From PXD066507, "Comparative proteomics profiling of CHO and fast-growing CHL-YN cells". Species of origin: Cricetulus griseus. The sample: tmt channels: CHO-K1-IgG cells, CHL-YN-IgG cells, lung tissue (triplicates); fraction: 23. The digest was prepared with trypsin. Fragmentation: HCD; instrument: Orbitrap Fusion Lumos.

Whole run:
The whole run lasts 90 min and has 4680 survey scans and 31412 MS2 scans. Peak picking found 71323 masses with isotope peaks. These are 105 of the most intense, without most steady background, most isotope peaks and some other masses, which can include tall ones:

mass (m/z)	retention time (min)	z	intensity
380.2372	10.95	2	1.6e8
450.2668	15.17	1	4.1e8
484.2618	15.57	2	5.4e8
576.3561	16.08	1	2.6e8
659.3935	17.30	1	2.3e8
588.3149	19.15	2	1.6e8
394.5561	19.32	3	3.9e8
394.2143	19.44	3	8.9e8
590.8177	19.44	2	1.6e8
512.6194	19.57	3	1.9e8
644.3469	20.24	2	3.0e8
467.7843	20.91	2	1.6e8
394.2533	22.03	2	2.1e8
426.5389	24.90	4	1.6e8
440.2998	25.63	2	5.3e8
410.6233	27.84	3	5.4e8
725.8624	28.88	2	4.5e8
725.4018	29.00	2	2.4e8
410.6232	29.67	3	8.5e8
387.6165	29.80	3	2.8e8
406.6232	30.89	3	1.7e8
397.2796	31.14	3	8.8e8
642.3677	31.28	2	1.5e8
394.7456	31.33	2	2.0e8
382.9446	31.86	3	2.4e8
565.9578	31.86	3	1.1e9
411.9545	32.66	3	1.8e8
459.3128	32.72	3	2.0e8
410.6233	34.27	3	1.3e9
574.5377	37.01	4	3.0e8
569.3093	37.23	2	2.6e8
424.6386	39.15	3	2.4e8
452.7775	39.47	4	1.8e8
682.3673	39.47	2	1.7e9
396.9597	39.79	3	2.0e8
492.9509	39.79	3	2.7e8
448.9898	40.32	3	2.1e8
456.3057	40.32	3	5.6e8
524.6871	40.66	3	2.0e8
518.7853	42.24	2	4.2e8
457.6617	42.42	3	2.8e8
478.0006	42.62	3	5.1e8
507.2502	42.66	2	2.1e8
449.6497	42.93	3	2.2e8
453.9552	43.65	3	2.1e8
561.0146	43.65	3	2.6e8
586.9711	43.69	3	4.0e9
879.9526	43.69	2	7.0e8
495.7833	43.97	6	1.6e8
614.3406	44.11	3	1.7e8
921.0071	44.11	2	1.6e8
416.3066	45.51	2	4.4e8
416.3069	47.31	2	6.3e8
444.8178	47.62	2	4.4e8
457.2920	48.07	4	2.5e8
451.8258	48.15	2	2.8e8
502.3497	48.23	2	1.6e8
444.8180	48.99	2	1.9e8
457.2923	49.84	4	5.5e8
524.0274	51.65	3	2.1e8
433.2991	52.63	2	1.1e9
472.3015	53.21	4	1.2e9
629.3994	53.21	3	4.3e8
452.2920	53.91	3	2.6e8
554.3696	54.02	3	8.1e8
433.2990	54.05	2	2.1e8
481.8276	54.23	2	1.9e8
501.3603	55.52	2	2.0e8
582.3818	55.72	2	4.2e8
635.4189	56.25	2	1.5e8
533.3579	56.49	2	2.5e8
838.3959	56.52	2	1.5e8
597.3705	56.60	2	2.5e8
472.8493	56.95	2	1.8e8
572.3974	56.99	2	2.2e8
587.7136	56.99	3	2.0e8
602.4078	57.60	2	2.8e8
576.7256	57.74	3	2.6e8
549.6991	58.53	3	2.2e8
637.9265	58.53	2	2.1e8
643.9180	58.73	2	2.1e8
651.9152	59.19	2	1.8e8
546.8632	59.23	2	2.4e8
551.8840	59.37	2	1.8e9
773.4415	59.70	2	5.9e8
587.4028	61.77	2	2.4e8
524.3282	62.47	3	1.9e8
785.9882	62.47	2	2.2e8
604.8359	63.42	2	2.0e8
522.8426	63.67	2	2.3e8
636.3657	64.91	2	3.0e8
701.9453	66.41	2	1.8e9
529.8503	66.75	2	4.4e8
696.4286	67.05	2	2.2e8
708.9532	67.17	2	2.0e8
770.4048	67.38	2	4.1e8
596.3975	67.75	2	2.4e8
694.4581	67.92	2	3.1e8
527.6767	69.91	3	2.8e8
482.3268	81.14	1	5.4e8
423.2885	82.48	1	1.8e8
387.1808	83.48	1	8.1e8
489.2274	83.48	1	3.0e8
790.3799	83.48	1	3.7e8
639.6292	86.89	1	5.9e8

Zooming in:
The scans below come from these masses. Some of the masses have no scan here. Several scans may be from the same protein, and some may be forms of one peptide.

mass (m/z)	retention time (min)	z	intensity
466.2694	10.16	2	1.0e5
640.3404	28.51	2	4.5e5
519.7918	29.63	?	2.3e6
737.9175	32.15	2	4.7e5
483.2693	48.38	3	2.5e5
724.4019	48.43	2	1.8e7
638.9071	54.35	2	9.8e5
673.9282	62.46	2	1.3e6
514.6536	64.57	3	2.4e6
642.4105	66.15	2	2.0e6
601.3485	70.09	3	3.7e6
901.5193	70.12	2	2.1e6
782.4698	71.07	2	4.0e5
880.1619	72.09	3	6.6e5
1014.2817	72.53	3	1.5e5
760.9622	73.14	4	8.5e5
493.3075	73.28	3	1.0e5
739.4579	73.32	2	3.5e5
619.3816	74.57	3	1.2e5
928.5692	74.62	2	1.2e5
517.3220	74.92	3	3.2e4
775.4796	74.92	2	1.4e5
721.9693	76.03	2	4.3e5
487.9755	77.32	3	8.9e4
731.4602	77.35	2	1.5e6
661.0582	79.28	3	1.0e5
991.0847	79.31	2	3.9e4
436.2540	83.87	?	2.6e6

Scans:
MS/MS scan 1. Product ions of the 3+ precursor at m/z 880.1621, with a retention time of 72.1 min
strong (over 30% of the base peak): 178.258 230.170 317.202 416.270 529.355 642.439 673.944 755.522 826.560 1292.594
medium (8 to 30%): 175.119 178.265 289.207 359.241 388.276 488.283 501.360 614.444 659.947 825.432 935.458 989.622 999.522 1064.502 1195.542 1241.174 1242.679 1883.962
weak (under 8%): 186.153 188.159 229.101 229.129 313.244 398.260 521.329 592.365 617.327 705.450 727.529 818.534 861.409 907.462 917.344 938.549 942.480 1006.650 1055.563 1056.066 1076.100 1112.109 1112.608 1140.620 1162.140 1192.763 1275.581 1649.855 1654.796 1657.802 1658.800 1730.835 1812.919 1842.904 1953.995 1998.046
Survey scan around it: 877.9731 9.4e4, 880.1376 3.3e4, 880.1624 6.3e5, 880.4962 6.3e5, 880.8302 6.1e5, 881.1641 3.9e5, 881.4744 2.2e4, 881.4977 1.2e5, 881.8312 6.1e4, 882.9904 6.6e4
Top candidate: [+229.1629]-SVLLLAYK[+229.1629]PMEGNFEEIAR
Estimated probability: 0.99
Explained peaks:
ion	m/z
y1	175.12
int. PM	229.10
y2-NH3	229.13
tag ion	230.17
a1	289.21
b1	317.20
y3	359.24
a2	388.28
b2-H2O	398.26
b2	416.27
y4	488.28
a3	501.36
int. YK[+229.1629]	521.33
b3	529.36
int. AYK[+229.1629]	592.37
a4	614.44
y5	617.33
b4	642.44
b8++	673.94
int. LAYK[+229.1629]	705.45
a5	727.53
b5	755.52
y12++	825.43
b6	826.56
y7-NH3	861.41
y8	935.46
y14++	942.48
b7	989.62
y16++	1055.56
y16++ 13C	1056.07
y9	1064.50
b15++	1076.10
y17++	1112.11
y17++ 13C	1112.61
b16++	1140.62
y10	1195.54
y11	1292.59
y12	1649.86
y13	1812.92
y14	1883.96

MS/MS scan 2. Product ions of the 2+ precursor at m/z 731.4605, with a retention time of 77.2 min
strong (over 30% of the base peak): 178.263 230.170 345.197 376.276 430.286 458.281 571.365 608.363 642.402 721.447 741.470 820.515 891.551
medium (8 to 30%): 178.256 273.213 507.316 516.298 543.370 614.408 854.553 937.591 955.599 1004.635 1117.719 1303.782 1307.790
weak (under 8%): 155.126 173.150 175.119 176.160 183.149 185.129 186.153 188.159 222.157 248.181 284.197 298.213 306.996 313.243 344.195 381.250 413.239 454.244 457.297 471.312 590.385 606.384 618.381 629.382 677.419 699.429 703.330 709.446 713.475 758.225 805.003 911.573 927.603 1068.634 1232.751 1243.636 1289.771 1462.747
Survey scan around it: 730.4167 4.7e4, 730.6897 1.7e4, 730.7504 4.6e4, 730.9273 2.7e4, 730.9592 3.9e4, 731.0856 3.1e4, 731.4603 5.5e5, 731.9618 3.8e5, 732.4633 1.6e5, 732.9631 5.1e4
Top candidate: [+229.1629]-DILAVLTMK[+229.1629]
Estimated probability: 0.99
Explained peaks:
ion	m/z
int. LA	185.13
tag ion	230.17
int. LAV	284.20
int. ILA	298.21
b1	345.20
y1	376.28
a2	430.29
b2	458.28
y2	507.32
a3	543.37
b3	571.37
y3	608.36
a4	614.41
b4	642.40
a5	713.48
y4	721.45
b5	741.47
y5	820.52
b6	854.55
y6	891.55
a7	927.60
b7-H2O	937.59
b7	955.60
y7	1004.64
b8-H2O	1068.63
y8	1117.72

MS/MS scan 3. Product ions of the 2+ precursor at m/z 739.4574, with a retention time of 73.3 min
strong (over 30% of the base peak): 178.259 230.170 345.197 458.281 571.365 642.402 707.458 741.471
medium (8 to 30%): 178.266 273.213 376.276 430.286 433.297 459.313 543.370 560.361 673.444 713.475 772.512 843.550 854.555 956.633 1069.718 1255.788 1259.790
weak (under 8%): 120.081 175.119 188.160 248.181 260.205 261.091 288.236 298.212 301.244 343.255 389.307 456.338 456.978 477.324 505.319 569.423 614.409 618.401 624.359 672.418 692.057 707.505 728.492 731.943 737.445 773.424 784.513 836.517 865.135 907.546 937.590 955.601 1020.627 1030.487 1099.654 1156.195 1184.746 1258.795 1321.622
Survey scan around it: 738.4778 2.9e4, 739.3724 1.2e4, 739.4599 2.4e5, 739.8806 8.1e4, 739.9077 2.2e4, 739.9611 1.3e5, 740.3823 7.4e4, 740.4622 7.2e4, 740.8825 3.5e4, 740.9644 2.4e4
Relative to scan 2, this peptide measures about 15.99 Da heavier. Recurring here: scan 2's b1, b2, b3, b4, b5, b6, b7 and y1. Shifted by that mass: that scan's y3 to 624.36, y4 to 737.45, y5 to 836.52, y6 to 907.55, y7 to 1020.63.
Top candidate: [+229.1629]-DILAVLTM[+15.9949]K[+229.1629]
Estimated probability: 0.99
Explained peaks:
ion	m/z
tag ion	230.17
int. ILA	298.21
b1	345.20
y1	376.28
a2	430.29
b2	458.28
y2-CH4SO	459.31
a3	543.37
y3-CH4SO	560.36
b3	571.37
a4	614.41
y3	624.36
b4	642.40
y4-CH4SO	673.44
precursor-CH4SO++	707.46
a5	713.48
y4	737.45
b5	741.47
y5-CH4SO	772.51
y5	836.52
y6-CH4SO	843.55
b6	854.56
y6	907.55
b7-H2O	937.59
b7	955.60
y7-CH4SO	956.63
y7	1020.63
y8-CH4SO	1069.72

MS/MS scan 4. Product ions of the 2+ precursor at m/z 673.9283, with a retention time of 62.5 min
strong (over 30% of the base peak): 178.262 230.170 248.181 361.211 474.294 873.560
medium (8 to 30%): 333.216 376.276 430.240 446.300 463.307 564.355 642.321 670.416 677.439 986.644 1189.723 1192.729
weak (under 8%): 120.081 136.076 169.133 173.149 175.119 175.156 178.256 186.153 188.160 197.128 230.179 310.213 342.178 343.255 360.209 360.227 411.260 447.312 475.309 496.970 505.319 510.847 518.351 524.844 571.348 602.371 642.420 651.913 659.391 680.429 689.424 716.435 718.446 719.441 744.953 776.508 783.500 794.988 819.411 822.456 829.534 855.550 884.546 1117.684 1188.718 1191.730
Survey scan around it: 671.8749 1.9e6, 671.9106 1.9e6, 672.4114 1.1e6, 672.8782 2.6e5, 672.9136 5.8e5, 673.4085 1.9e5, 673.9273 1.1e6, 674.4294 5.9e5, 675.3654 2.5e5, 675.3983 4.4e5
Top candidate: [+229.1629]-MIPVLTSK[+229.1629]
Estimated probability: 0.99
Explained peaks:
ion	m/z
int. PV-CO	169.13
int. PV	197.13
tag ion	230.17
int. IPV	310.21
a1	333.22
b1	361.21
y1	376.28
int. PVLT	411.26
a2	446.30
y2	463.31
b2	474.29
y3	564.36
b3	571.35
a4	642.42
b4	670.42
y4	677.44
y5	776.51
b5	783.50
y6-H2O	855.55
y6	873.56
b6	884.55
y7	986.64

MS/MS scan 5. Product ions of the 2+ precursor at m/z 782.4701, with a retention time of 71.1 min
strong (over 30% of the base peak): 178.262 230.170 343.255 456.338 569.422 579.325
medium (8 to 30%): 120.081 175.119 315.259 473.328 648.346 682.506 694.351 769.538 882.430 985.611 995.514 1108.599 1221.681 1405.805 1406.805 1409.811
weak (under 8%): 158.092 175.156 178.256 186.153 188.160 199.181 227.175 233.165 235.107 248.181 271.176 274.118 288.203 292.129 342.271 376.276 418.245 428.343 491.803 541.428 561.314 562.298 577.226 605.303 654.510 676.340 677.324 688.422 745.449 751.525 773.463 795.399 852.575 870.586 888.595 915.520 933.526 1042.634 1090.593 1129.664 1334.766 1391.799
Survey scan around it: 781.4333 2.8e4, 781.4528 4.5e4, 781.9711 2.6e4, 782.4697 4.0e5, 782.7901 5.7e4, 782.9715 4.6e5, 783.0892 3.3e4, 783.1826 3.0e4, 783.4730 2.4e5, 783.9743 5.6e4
Top candidate: [+229.1629]-LILISTN[+0.9840]GSFIR
Estimated probability: 0.99
Explained peaks:
ion	m/z
F immonium	120.08
y1-NH3	158.09
y1	175.12
int. IL-CO	199.18
int. IL	227.18
tag ion	230.17
int. SF	235.11
y2-NH3	271.18
int. GSF-H2O	274.12
y2	288.20
int. GSF	292.13
a1	315.26
b1	343.26
y3-NH3	418.25
a2	428.34
b2	456.34
a3	541.43
y5-H2O	561.31
y5-NH3	562.30
b3	569.42
y5	579.33
a4	654.51
y6-H2O	676.34
y6-NH3	677.32
b4	682.51
y6	694.35
b5-H2O	751.53
b5	769.54
precursor-H2O++	773.46
y7	795.40
b6-H2O	852.58
b6	870.59
y8	882.43
b7	985.61
y9	995.51
b8	1042.63
y10-H2O	1090.59
y10	1108.60
b9	1129.66
y11	1221.68

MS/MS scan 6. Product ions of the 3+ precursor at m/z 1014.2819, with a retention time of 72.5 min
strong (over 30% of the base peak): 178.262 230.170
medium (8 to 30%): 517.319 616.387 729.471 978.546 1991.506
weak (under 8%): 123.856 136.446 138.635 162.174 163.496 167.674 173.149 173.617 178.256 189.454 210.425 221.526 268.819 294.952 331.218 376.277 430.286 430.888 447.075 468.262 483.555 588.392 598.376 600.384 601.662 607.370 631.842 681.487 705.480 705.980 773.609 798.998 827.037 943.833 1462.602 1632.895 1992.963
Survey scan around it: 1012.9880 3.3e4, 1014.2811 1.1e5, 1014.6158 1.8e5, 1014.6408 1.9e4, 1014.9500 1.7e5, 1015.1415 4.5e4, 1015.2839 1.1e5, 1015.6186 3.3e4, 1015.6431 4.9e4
Top candidate: [+229.1629]-TVSVLPILK[+229.1629]PGSVVVDGPFATEK[+229.1629]
Estimated probability: 0.90
Explained peaks:
ion	m/z
tag ion	230.17
b1	331.22
y1	376.28
b2	430.29
b3	517.32
a4	588.39
b4-H2O	598.38
b4	616.39
int. PILK[+229.1629]	681.49
b9++	705.48
b9++ 13C	705.98
b5	729.47
y7	978.55

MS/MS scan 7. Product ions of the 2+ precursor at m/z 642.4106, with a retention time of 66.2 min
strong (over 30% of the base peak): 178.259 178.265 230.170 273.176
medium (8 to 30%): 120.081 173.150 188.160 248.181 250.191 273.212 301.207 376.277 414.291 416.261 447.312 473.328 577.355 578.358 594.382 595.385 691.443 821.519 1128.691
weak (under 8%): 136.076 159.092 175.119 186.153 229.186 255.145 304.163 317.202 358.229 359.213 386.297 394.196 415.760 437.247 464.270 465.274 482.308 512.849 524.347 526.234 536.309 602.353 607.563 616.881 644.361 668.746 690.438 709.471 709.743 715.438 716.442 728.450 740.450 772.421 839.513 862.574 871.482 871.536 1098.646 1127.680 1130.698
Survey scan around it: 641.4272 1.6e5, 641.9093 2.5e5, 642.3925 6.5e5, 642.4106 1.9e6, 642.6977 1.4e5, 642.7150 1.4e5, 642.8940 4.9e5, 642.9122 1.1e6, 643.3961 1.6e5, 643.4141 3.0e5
Top candidate: [+229.1629]-AIYIFAK[+229.1629]
Estimated probability: 0.95
Explained peaks:
ion	m/z
F immonium	120.08
Y immonium	136.08
tag ion	230.17
a1	273.21
b1	301.21
y1	376.28
a2	386.30
b2	414.29
y2	447.31
b3	577.36
y3	594.38
b4	690.44

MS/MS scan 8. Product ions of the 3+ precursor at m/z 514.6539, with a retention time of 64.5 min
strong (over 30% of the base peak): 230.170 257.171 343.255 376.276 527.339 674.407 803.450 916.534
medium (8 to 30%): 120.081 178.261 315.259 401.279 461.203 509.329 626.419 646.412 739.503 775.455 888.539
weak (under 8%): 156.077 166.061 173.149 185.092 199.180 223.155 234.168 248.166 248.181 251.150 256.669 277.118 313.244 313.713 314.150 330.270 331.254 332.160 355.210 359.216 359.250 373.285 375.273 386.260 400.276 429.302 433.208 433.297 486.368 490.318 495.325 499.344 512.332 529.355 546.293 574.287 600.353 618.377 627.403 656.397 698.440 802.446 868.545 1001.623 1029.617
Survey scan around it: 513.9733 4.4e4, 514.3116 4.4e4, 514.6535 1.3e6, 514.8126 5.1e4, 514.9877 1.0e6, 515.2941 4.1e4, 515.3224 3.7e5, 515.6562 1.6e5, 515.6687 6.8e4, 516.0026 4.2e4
Top candidate: [+229.1629]-LPSFELLHK[+229.1629]
Estimated probability: 0.99
Explained peaks:
ion	m/z
F immonium	120.08
int. PS	185.09
int. LH-CO	223.16
tag ion	230.17
int. LH	251.15
y2++	257.17
int. FE	277.12
y3++	313.71
int. PSF-H2O	314.15
a1	315.26
int. PSF	332.16
b1	343.26
y1-NH3	359.25
y1	376.28
int. PSFE	461.20
y2-H2O	495.33
a3	499.34
b3-H2O	509.33
b3	527.34
int. PSFEL	574.29
y8++	600.35
y3	626.42
a4	646.41
b4-H2O	656.40
b4	674.41
y4	739.50
a5	775.46
b5	803.45
y5	868.55
a6	888.54
b6	916.53
a7	1001.62
b7	1029.62

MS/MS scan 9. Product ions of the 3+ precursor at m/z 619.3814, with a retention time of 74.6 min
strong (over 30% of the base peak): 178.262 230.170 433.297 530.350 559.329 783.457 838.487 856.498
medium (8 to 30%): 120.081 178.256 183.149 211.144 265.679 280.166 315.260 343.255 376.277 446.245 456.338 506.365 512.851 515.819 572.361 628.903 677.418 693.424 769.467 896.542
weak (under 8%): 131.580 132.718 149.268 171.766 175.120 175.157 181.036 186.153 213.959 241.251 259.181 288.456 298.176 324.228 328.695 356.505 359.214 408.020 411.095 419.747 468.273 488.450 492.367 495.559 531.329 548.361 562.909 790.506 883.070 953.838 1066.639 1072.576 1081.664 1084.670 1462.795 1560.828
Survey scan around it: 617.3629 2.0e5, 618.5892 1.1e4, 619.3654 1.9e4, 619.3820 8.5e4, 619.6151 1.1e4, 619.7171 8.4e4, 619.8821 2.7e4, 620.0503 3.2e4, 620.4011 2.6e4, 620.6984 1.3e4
Top candidate: [+229.1629]-ESLPLSPLLFPGK[+229.1629]
Estimated probability: 0.99
Explained peaks:
ion	m/z
F immonium	120.08
int. LP-CO	183.15
int. LP	211.14
tag ion	230.17
y3++	265.68
int. SLP-H2O	280.17
int. SLP	298.18
int. LPL	324.23
b1	359.21
y1	376.28
y2	433.30
b2	446.25
y3	530.35
a3	531.33
b3	559.33
y4	677.42
b5	769.47
y5	790.51
b6-H2O	838.49
b6	856.50
b8	1066.64

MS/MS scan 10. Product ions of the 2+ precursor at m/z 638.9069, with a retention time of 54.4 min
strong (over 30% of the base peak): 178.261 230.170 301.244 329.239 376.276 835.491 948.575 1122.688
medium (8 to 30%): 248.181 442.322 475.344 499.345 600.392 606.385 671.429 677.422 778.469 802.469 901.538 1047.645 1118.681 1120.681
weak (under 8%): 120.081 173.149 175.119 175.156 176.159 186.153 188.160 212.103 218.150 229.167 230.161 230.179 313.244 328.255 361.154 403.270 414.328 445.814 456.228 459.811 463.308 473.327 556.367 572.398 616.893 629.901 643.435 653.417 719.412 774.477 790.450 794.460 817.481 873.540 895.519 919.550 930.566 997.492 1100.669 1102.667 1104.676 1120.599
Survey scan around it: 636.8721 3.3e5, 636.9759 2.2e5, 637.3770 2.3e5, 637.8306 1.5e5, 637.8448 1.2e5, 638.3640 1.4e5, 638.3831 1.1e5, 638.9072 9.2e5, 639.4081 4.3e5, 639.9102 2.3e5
Top candidate: [+229.1629]-VIGTAMVK[+229.1629]
Estimated probability: 0.99
Explained peaks:
ion	m/z
tag ion	230.17
a1	301.24
b1	329.24
int. GTAM	361.15
y1	376.28
a2	414.33
b2	442.32
y2	475.34
b3	499.35
a4	572.40
b4	600.39
y3	606.39
precursor-H2O++	629.90
a5	643.44
b5-H2O	653.42
b5	671.43
y4	677.42
a6	774.48
y5	778.47
b6	802.47
y6-H2O	817.48
y6	835.49
a7	873.54
b7	901.54
y7-H2O	930.57
y7	948.58

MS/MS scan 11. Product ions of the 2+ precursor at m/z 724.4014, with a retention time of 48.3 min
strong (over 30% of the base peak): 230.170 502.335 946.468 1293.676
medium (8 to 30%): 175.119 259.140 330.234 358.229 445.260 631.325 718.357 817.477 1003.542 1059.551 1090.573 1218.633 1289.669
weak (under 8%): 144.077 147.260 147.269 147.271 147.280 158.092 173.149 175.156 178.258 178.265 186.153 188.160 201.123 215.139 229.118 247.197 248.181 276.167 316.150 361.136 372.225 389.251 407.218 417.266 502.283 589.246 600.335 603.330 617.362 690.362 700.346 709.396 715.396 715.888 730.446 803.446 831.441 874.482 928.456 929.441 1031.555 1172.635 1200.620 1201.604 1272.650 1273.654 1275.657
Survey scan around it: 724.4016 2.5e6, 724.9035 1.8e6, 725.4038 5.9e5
Top candidate: [+229.1629]-QSGESIDIITR
Estimated probability: 0.99
Explained peaks:
ion	m/z
y1-NH3	158.09
y1	175.12
int. SI	201.12
int. IT	215.14
int. ID	229.12
tag ion	230.17
y2-NH3	259.14
y2	276.17
int. SID	316.15
a1	330.23
b1	358.23
int. SGES	361.14
y3-NH3	372.23
y3	389.25
a2	417.27
b2	445.26
b3	502.28
y4	502.34
y5-NH3	600.34
a4	603.33
y5	617.36
b4	631.33
a5	690.36
b5-H2O	700.35
precursor-H2O++	715.40
precursor-NH3++	715.89
b5	718.36
y6	730.45
a6	803.45
y7	817.48
b6	831.44
b7-H2O	928.46
b7-NH3	929.44
b7	946.47
y9	1003.54
a8	1031.56
b8	1059.55
y10	1090.57
b9	1172.64

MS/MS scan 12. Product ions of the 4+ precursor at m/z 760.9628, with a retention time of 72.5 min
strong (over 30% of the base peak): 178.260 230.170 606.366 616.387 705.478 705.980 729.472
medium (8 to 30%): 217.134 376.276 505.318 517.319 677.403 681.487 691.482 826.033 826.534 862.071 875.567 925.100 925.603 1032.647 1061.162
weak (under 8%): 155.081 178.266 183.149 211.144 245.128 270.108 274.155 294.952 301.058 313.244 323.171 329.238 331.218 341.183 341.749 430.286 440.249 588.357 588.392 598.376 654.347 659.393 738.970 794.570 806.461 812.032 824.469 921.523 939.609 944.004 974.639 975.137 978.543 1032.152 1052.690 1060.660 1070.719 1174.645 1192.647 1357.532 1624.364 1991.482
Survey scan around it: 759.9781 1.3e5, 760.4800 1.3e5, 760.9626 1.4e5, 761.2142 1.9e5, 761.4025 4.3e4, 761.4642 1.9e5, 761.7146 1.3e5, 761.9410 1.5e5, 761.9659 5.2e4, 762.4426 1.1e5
The same neutral mass as scan 6, in a different charge state and at about the same time. The peaks in common include that scan's b1, b2, b3, b4, b5, b9++, y1 and y7.
Top candidate: [+229.1629]-TVSVLPILK[+229.1629]PGSVVVDGPFATEK[+229.1629]
Estimated probability: 0.99
Explained peaks:
ion	m/z
int. PG	155.08
int. LP-CO	183.15
int. LP	211.14
int. PF-CO	217.13
tag ion	230.17
int. PF	245.13
int. DGP	270.11
b1	331.22
int. PGSV	341.18
y1	376.28
b2	430.29
int. PGSVV	440.25
y2	505.32
b3	517.32
y3-H2O	588.36
a4	588.39
b4-H2O	598.38
y3	606.37
b4	616.39
y4-H2O	659.39
y4	677.40
int. PILK[+229.1629]	681.49
b9++	705.48
b9++ 13C	705.98
b5	729.47
y5-H2O	806.46
y5	824.47
b12++	826.03
b12++ 13C	826.53
b13++	875.57
y6	921.52
b14++	925.10
b14++ 13C	925.60
b7	939.61
b15++	974.64
b15++ 13C	975.14
y7	978.54
b16++	1032.15
b16++ 13C	1032.65
b8	1052.69
b17++	1060.66
y9	1192.65

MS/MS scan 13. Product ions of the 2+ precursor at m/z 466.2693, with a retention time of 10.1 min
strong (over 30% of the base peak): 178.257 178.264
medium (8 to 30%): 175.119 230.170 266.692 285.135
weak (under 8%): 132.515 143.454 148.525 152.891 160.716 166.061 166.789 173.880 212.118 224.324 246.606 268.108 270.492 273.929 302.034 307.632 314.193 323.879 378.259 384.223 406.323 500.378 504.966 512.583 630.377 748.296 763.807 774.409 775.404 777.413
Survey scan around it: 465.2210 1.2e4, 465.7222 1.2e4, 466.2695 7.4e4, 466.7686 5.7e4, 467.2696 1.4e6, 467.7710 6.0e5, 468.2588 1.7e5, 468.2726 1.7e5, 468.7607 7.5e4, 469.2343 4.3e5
Top candidate: unassigned

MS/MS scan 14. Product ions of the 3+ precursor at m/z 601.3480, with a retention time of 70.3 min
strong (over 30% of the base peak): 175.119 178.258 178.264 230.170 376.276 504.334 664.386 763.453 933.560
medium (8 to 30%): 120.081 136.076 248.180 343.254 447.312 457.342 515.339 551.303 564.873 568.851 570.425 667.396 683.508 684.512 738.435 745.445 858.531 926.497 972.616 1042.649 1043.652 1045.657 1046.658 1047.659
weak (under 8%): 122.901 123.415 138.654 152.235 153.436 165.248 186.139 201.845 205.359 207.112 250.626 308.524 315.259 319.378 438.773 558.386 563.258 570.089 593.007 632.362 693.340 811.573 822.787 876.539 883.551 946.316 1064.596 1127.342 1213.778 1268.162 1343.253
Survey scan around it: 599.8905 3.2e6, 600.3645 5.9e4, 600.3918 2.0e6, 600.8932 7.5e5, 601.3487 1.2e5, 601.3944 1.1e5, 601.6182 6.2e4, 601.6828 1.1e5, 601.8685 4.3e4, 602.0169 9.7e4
Top candidate: [+229.1629]-YSALVLGMAYGAK[+229.1629]
Estimated probability: 0.99
Explained peaks:
ion	m/z
Y immonium	136.08
tag ion	230.17
y1	376.28
y2	447.31
y3	504.33
b3	551.30
b4	664.39
y4	667.40
y5	738.44
b5-H2O	745.45
b5	763.45
b6-H2O	858.53
b6	876.54
y7	926.50
b7	933.56
b8	1064.60

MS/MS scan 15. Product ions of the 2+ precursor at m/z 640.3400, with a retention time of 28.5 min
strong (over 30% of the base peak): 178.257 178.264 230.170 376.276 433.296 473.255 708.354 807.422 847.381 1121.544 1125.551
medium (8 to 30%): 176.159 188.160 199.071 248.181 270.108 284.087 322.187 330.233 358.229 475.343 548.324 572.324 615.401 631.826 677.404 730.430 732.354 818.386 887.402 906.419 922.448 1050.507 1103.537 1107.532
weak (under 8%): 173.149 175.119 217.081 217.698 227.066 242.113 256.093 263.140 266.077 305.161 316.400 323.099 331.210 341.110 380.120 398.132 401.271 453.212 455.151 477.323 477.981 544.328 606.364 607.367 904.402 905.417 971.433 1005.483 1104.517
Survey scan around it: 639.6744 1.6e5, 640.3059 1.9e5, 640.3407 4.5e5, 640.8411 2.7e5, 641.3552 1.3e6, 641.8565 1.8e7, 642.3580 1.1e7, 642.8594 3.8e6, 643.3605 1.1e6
Top candidate: [+229.1629]-QDVC[+57.0215]DGK[+229.1629]
Estimated probability: 0.99
Explained peaks:
ion	m/z
tag ion	230.17
a1	330.23
b1	358.23
y1	376.28
y2	433.30
y6-NH3++	453.21
b2	473.26
a3	544.33
y3	548.32
b3	572.32
precursor-NH3++	631.83
y4	708.35
b4	732.35
y5	807.42
b5	847.38
b6	904.40
y6-NH3	905.42
y6	922.45

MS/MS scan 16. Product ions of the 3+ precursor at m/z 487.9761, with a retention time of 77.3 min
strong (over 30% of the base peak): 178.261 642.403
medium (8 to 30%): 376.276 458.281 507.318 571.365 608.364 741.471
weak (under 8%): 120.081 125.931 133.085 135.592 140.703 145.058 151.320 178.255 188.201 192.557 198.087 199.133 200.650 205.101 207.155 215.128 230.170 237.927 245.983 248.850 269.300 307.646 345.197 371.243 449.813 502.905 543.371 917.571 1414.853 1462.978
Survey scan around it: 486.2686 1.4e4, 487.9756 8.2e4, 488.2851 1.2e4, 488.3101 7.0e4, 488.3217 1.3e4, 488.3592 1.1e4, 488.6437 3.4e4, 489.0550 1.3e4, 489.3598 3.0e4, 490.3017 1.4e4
The same neutral mass as scan 2, in a different charge state and at about the same time. Shared peaks include scan 2's b1, b2, b3, b4, b5, y1, y2 and y3.
Top candidate: [+229.1629]-DILAVLTMK[+229.1629]
Estimated probability: 0.99
Explained peaks:
ion	m/z
tag ion	230.17
b1	345.20
y1	376.28
b2	458.28
y2	507.32
a3	543.37
b3	571.37
y3	608.36
b4	642.40
b5	741.47

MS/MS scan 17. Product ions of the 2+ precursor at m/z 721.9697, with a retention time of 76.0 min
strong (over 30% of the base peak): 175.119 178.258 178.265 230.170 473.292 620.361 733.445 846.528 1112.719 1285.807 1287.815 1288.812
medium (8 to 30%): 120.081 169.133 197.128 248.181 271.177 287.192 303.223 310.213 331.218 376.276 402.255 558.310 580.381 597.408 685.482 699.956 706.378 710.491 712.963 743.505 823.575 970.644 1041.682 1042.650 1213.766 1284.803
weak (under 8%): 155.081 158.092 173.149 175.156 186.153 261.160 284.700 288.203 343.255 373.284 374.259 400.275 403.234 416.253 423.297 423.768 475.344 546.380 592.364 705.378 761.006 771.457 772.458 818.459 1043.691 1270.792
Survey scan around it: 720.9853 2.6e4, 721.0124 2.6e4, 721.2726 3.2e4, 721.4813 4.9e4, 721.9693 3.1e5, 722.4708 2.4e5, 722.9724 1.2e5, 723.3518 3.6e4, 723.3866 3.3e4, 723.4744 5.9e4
Top candidate: [+229.1629]-TAAFLLPVIIR
Estimated probability: 0.99
Explained peaks:
ion	m/z
F immonium	120.08
y1-NH3	158.09
int. PV-CO	169.13
y1	175.12
int. PV	197.13
tag ion	230.17
int. FL	261.16
y2-NH3	271.18
y2	288.20
a1	303.22
int. LPV	310.21
b1	331.22
a2	374.26
b2	402.26
int. AAFL	403.23
int. LLPV	423.30
b3	473.29
y5-NH3	580.38
a4	592.36
y5	597.41
b4	620.36
y6	710.49
precursor-H2O++	712.96
b5	733.45
y7	823.58
b6	846.53
y8	970.64
y9	1041.68
b8	1042.65
y10	1112.72

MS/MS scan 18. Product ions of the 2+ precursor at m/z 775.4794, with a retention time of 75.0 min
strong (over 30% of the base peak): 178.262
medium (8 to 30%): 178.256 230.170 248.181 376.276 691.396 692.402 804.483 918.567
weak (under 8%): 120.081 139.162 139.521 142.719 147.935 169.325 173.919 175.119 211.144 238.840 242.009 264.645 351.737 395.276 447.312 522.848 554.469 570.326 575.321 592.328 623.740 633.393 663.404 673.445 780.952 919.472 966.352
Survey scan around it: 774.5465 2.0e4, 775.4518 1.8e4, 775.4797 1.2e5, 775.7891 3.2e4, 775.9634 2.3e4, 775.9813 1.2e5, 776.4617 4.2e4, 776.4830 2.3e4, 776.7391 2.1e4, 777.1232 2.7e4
Top candidate: [+229.1629]-GTFGVLLWAK[+229.1629]
Estimated probability: 0.90
Explained peaks:
ion	m/z
F immonium	120.08
tag ion	230.17
y1	376.28
y2	447.31
b4	592.33
y3	633.39
a5	663.40
b5	691.40
b6	804.48

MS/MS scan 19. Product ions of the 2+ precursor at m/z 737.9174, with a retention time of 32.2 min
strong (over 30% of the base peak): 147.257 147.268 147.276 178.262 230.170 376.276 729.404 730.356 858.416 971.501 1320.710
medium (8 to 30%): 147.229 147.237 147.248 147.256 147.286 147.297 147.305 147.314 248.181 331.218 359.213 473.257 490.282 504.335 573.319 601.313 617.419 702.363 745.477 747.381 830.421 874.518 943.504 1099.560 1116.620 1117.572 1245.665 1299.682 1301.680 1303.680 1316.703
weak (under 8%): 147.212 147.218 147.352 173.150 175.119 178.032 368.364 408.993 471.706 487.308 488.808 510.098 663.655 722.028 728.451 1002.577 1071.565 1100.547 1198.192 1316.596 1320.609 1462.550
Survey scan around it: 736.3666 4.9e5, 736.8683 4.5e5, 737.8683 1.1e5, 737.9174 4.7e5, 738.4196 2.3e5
Top candidate: [+229.1629]-ENQEQLQK[+229.1629]
Estimated probability: 0.99
Explained peaks:
ion	m/z
tag ion	230.17
a1	331.22
b1	359.21
y1	376.28
b2	473.26
y2-NH3	487.31
y2	504.34
a3	573.32
b3	601.31
y3	617.42
a4	702.36
y4-NH3	728.45
precursor-NH3++	729.40
b4	730.36
y4	745.48
a5	830.42
b5	858.42
y5	874.52
a6	943.50
b6	971.50
y6	1002.58
a7	1071.57
b7	1099.56
y7	1116.62

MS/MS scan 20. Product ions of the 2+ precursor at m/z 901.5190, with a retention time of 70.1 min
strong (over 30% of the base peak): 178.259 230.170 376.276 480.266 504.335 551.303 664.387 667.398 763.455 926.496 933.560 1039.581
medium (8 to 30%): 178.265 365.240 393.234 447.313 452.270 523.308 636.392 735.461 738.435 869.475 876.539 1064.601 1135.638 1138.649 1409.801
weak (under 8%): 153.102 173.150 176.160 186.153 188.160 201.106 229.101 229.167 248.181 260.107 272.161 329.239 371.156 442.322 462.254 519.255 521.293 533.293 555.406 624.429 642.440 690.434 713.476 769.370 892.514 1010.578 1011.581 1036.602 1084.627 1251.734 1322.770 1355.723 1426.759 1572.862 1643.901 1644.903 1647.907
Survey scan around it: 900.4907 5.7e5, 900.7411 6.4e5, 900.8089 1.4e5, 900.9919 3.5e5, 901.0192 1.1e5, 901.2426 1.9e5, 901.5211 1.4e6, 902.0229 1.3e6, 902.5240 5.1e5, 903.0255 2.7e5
Same neutral mass as scan 14, at another charge and at about the same time. Recurring here: scan 14's b7, b8, y1, y2, y3, y4, y5 and y7.
Top candidate: [+229.1629]-YSALVLGMAYGAK[+229.1629]
Estimated probability: 0.99
Explained peaks:
ion	m/z
tag ion	230.17
int. GMA	260.11
int. SAL	272.16
a1	365.24
y1	376.28
b1	393.23
y2	447.31
a2	452.27
b2-H2O	462.25
b2	480.27
y3	504.34
a3	523.31
b3-H2O	533.29
b3	551.30
a4	636.39
b4	664.39
y4	667.40
a5	735.46
y5	738.44
b5	763.46
y6	869.48
b6	876.54
precursor-H2O++	892.51
y7	926.50
b7	933.56
a8	1036.60
y8	1039.58
b8	1064.60
b9	1135.64
y9	1138.65
y10	1251.73
y11	1322.77
b11	1355.72
y12	1409.80
b12	1426.76
Likely also present: [+229.1629]-VIISAPSADAPMFVMGVNQDK[+229.1629]YDNSLK[+229.1629]/4 at m/z 900.24, with b2 442.32, b3 555.41, b4 642.44, y4 690.43, b5 713.48

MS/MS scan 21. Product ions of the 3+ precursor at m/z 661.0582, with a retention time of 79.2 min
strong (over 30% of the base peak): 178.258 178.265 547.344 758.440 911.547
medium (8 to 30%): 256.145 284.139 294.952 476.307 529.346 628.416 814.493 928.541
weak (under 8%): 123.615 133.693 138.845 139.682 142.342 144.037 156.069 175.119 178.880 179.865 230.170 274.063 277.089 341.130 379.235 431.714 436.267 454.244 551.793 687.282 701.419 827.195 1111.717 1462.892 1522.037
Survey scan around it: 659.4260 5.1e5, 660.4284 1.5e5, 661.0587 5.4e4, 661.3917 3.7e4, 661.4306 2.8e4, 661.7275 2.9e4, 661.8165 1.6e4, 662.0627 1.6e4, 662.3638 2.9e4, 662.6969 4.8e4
Top candidate: [+229.1629]-FVAPGGLGAAPWVALVAR
Estimated probability: 0.99
Explained peaks:
ion	m/z
y1	175.12
tag ion	230.17
int. PW-CO	256.15
int. PW	284.14
int. APWV	454.24
b2	476.31
y5	529.35
b3	547.34
y6	628.42
b5	701.42
b6	758.44
y7	814.49
y8	911.55
b8	928.54

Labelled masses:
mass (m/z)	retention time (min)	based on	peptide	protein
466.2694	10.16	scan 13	unassigned	-
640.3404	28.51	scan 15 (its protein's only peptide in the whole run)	[+229.1629]-QDVC[+57.0215]DGK[+229.1629]	Serine/threonine-protein kinase Nek3 (A0A8C2LHM2) (rests on one peptide)
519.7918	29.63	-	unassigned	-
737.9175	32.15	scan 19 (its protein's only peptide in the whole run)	[+229.1629]-ENQEQLQK[+229.1629]	Pcnt (rests on one peptide)
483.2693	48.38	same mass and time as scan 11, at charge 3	[+229.1629]-QSGESIDIITR	Ddb1
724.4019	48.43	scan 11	[+229.1629]-QSGESIDIITR	Ddb1
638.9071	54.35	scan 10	[+229.1629]-VIGTAMVK[+229.1629]	Mrps17
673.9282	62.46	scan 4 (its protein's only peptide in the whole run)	[+229.1629]-MIPVLTSK[+229.1629]	Calcium-transporting ATPase (A0A8C2N655) (rests on one peptide)
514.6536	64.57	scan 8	[+229.1629]-LPSFELLHK[+229.1629]	Ddb1
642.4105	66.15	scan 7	[+229.1629]-AIYIFAK[+229.1629]	Glutathione S-transferase theta-2 (G3HY07)
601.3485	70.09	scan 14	[+229.1629]-YSALVLGMAYGAK[+229.1629]	Atp5me
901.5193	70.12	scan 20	[+229.1629]-YSALVLGMAYGAK[+229.1629]	Atp5me
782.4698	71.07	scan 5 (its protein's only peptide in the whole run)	[+229.1629]-LILISTN[+0.9840]GSFIR	Wdr82 (rests on one peptide)
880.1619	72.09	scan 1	[+229.1629]-SVLLLAYK[+229.1629]PMEGNFEEIAR	Ddb1
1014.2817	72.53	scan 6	[+229.1629]-TVSVLPILK[+229.1629]PGSVVVDGPFATEK[+229.1629]	Nhlrc2
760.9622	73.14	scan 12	[+229.1629]-TVSVLPILK[+229.1629]PGSVVVDGPFATEK[+229.1629]	Nhlrc2
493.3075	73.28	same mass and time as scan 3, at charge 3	[+229.1629]-DILAVLTM[+15.9949]K[+229.1629]	Hspa14
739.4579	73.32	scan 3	[+229.1629]-DILAVLTM[+15.9949]K[+229.1629]	Hspa14
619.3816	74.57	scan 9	[+229.1629]-ESLPLSPLLFPGK[+229.1629]	Nhlrc2
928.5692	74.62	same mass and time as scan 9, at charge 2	[+229.1629]-ESLPLSPLLFPGK[+229.1629]	Nhlrc2
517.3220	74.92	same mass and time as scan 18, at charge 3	[+229.1629]-GTFGVLLWAK[+229.1629]	Glutathione S-transferase theta-2 (G3HY07)
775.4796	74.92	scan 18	[+229.1629]-GTFGVLLWAK[+229.1629]	Glutathione S-transferase theta-2 (G3HY07)
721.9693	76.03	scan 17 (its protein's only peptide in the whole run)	[+229.1629]-TAAFLLPVIIR	Ddx59 (rests on one peptide)
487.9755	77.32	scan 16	[+229.1629]-DILAVLTMK[+229.1629]	Hspa14
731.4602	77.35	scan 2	[+229.1629]-DILAVLTMK[+229.1629]	Hspa14
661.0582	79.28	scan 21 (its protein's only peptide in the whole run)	[+229.1629]-FVAPGGLGAAPWVALVAR	Rnf149 (rests on one peptide)
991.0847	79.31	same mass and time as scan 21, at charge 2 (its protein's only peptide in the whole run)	[+229.1629]-FVAPGGLGAAPWVALVAR	Rnf149 (rests on one peptide)
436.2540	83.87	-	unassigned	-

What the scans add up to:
- Scans 1, 8 and 11: 3 peptides of DNA damage-binding protein 1 (Ddb1, A0A9J7FL88). These scans cover residues 93-103, 583-591 and 941-959 of its 1152 residues.
- Scans 6, 9 and 12: 2 peptides of NHL repeat-containing protein 2 (Nhlrc2, A0A8C2QI68). These scans cover residues 216-228 and 564-586 of its 725 residues.
- Scans 7 and 18: 2 peptides of Glutathione S-transferase theta-2 (LOC100766034, G3HY07). These scans cover residues 16-22 and 108-117 of its 244 residues.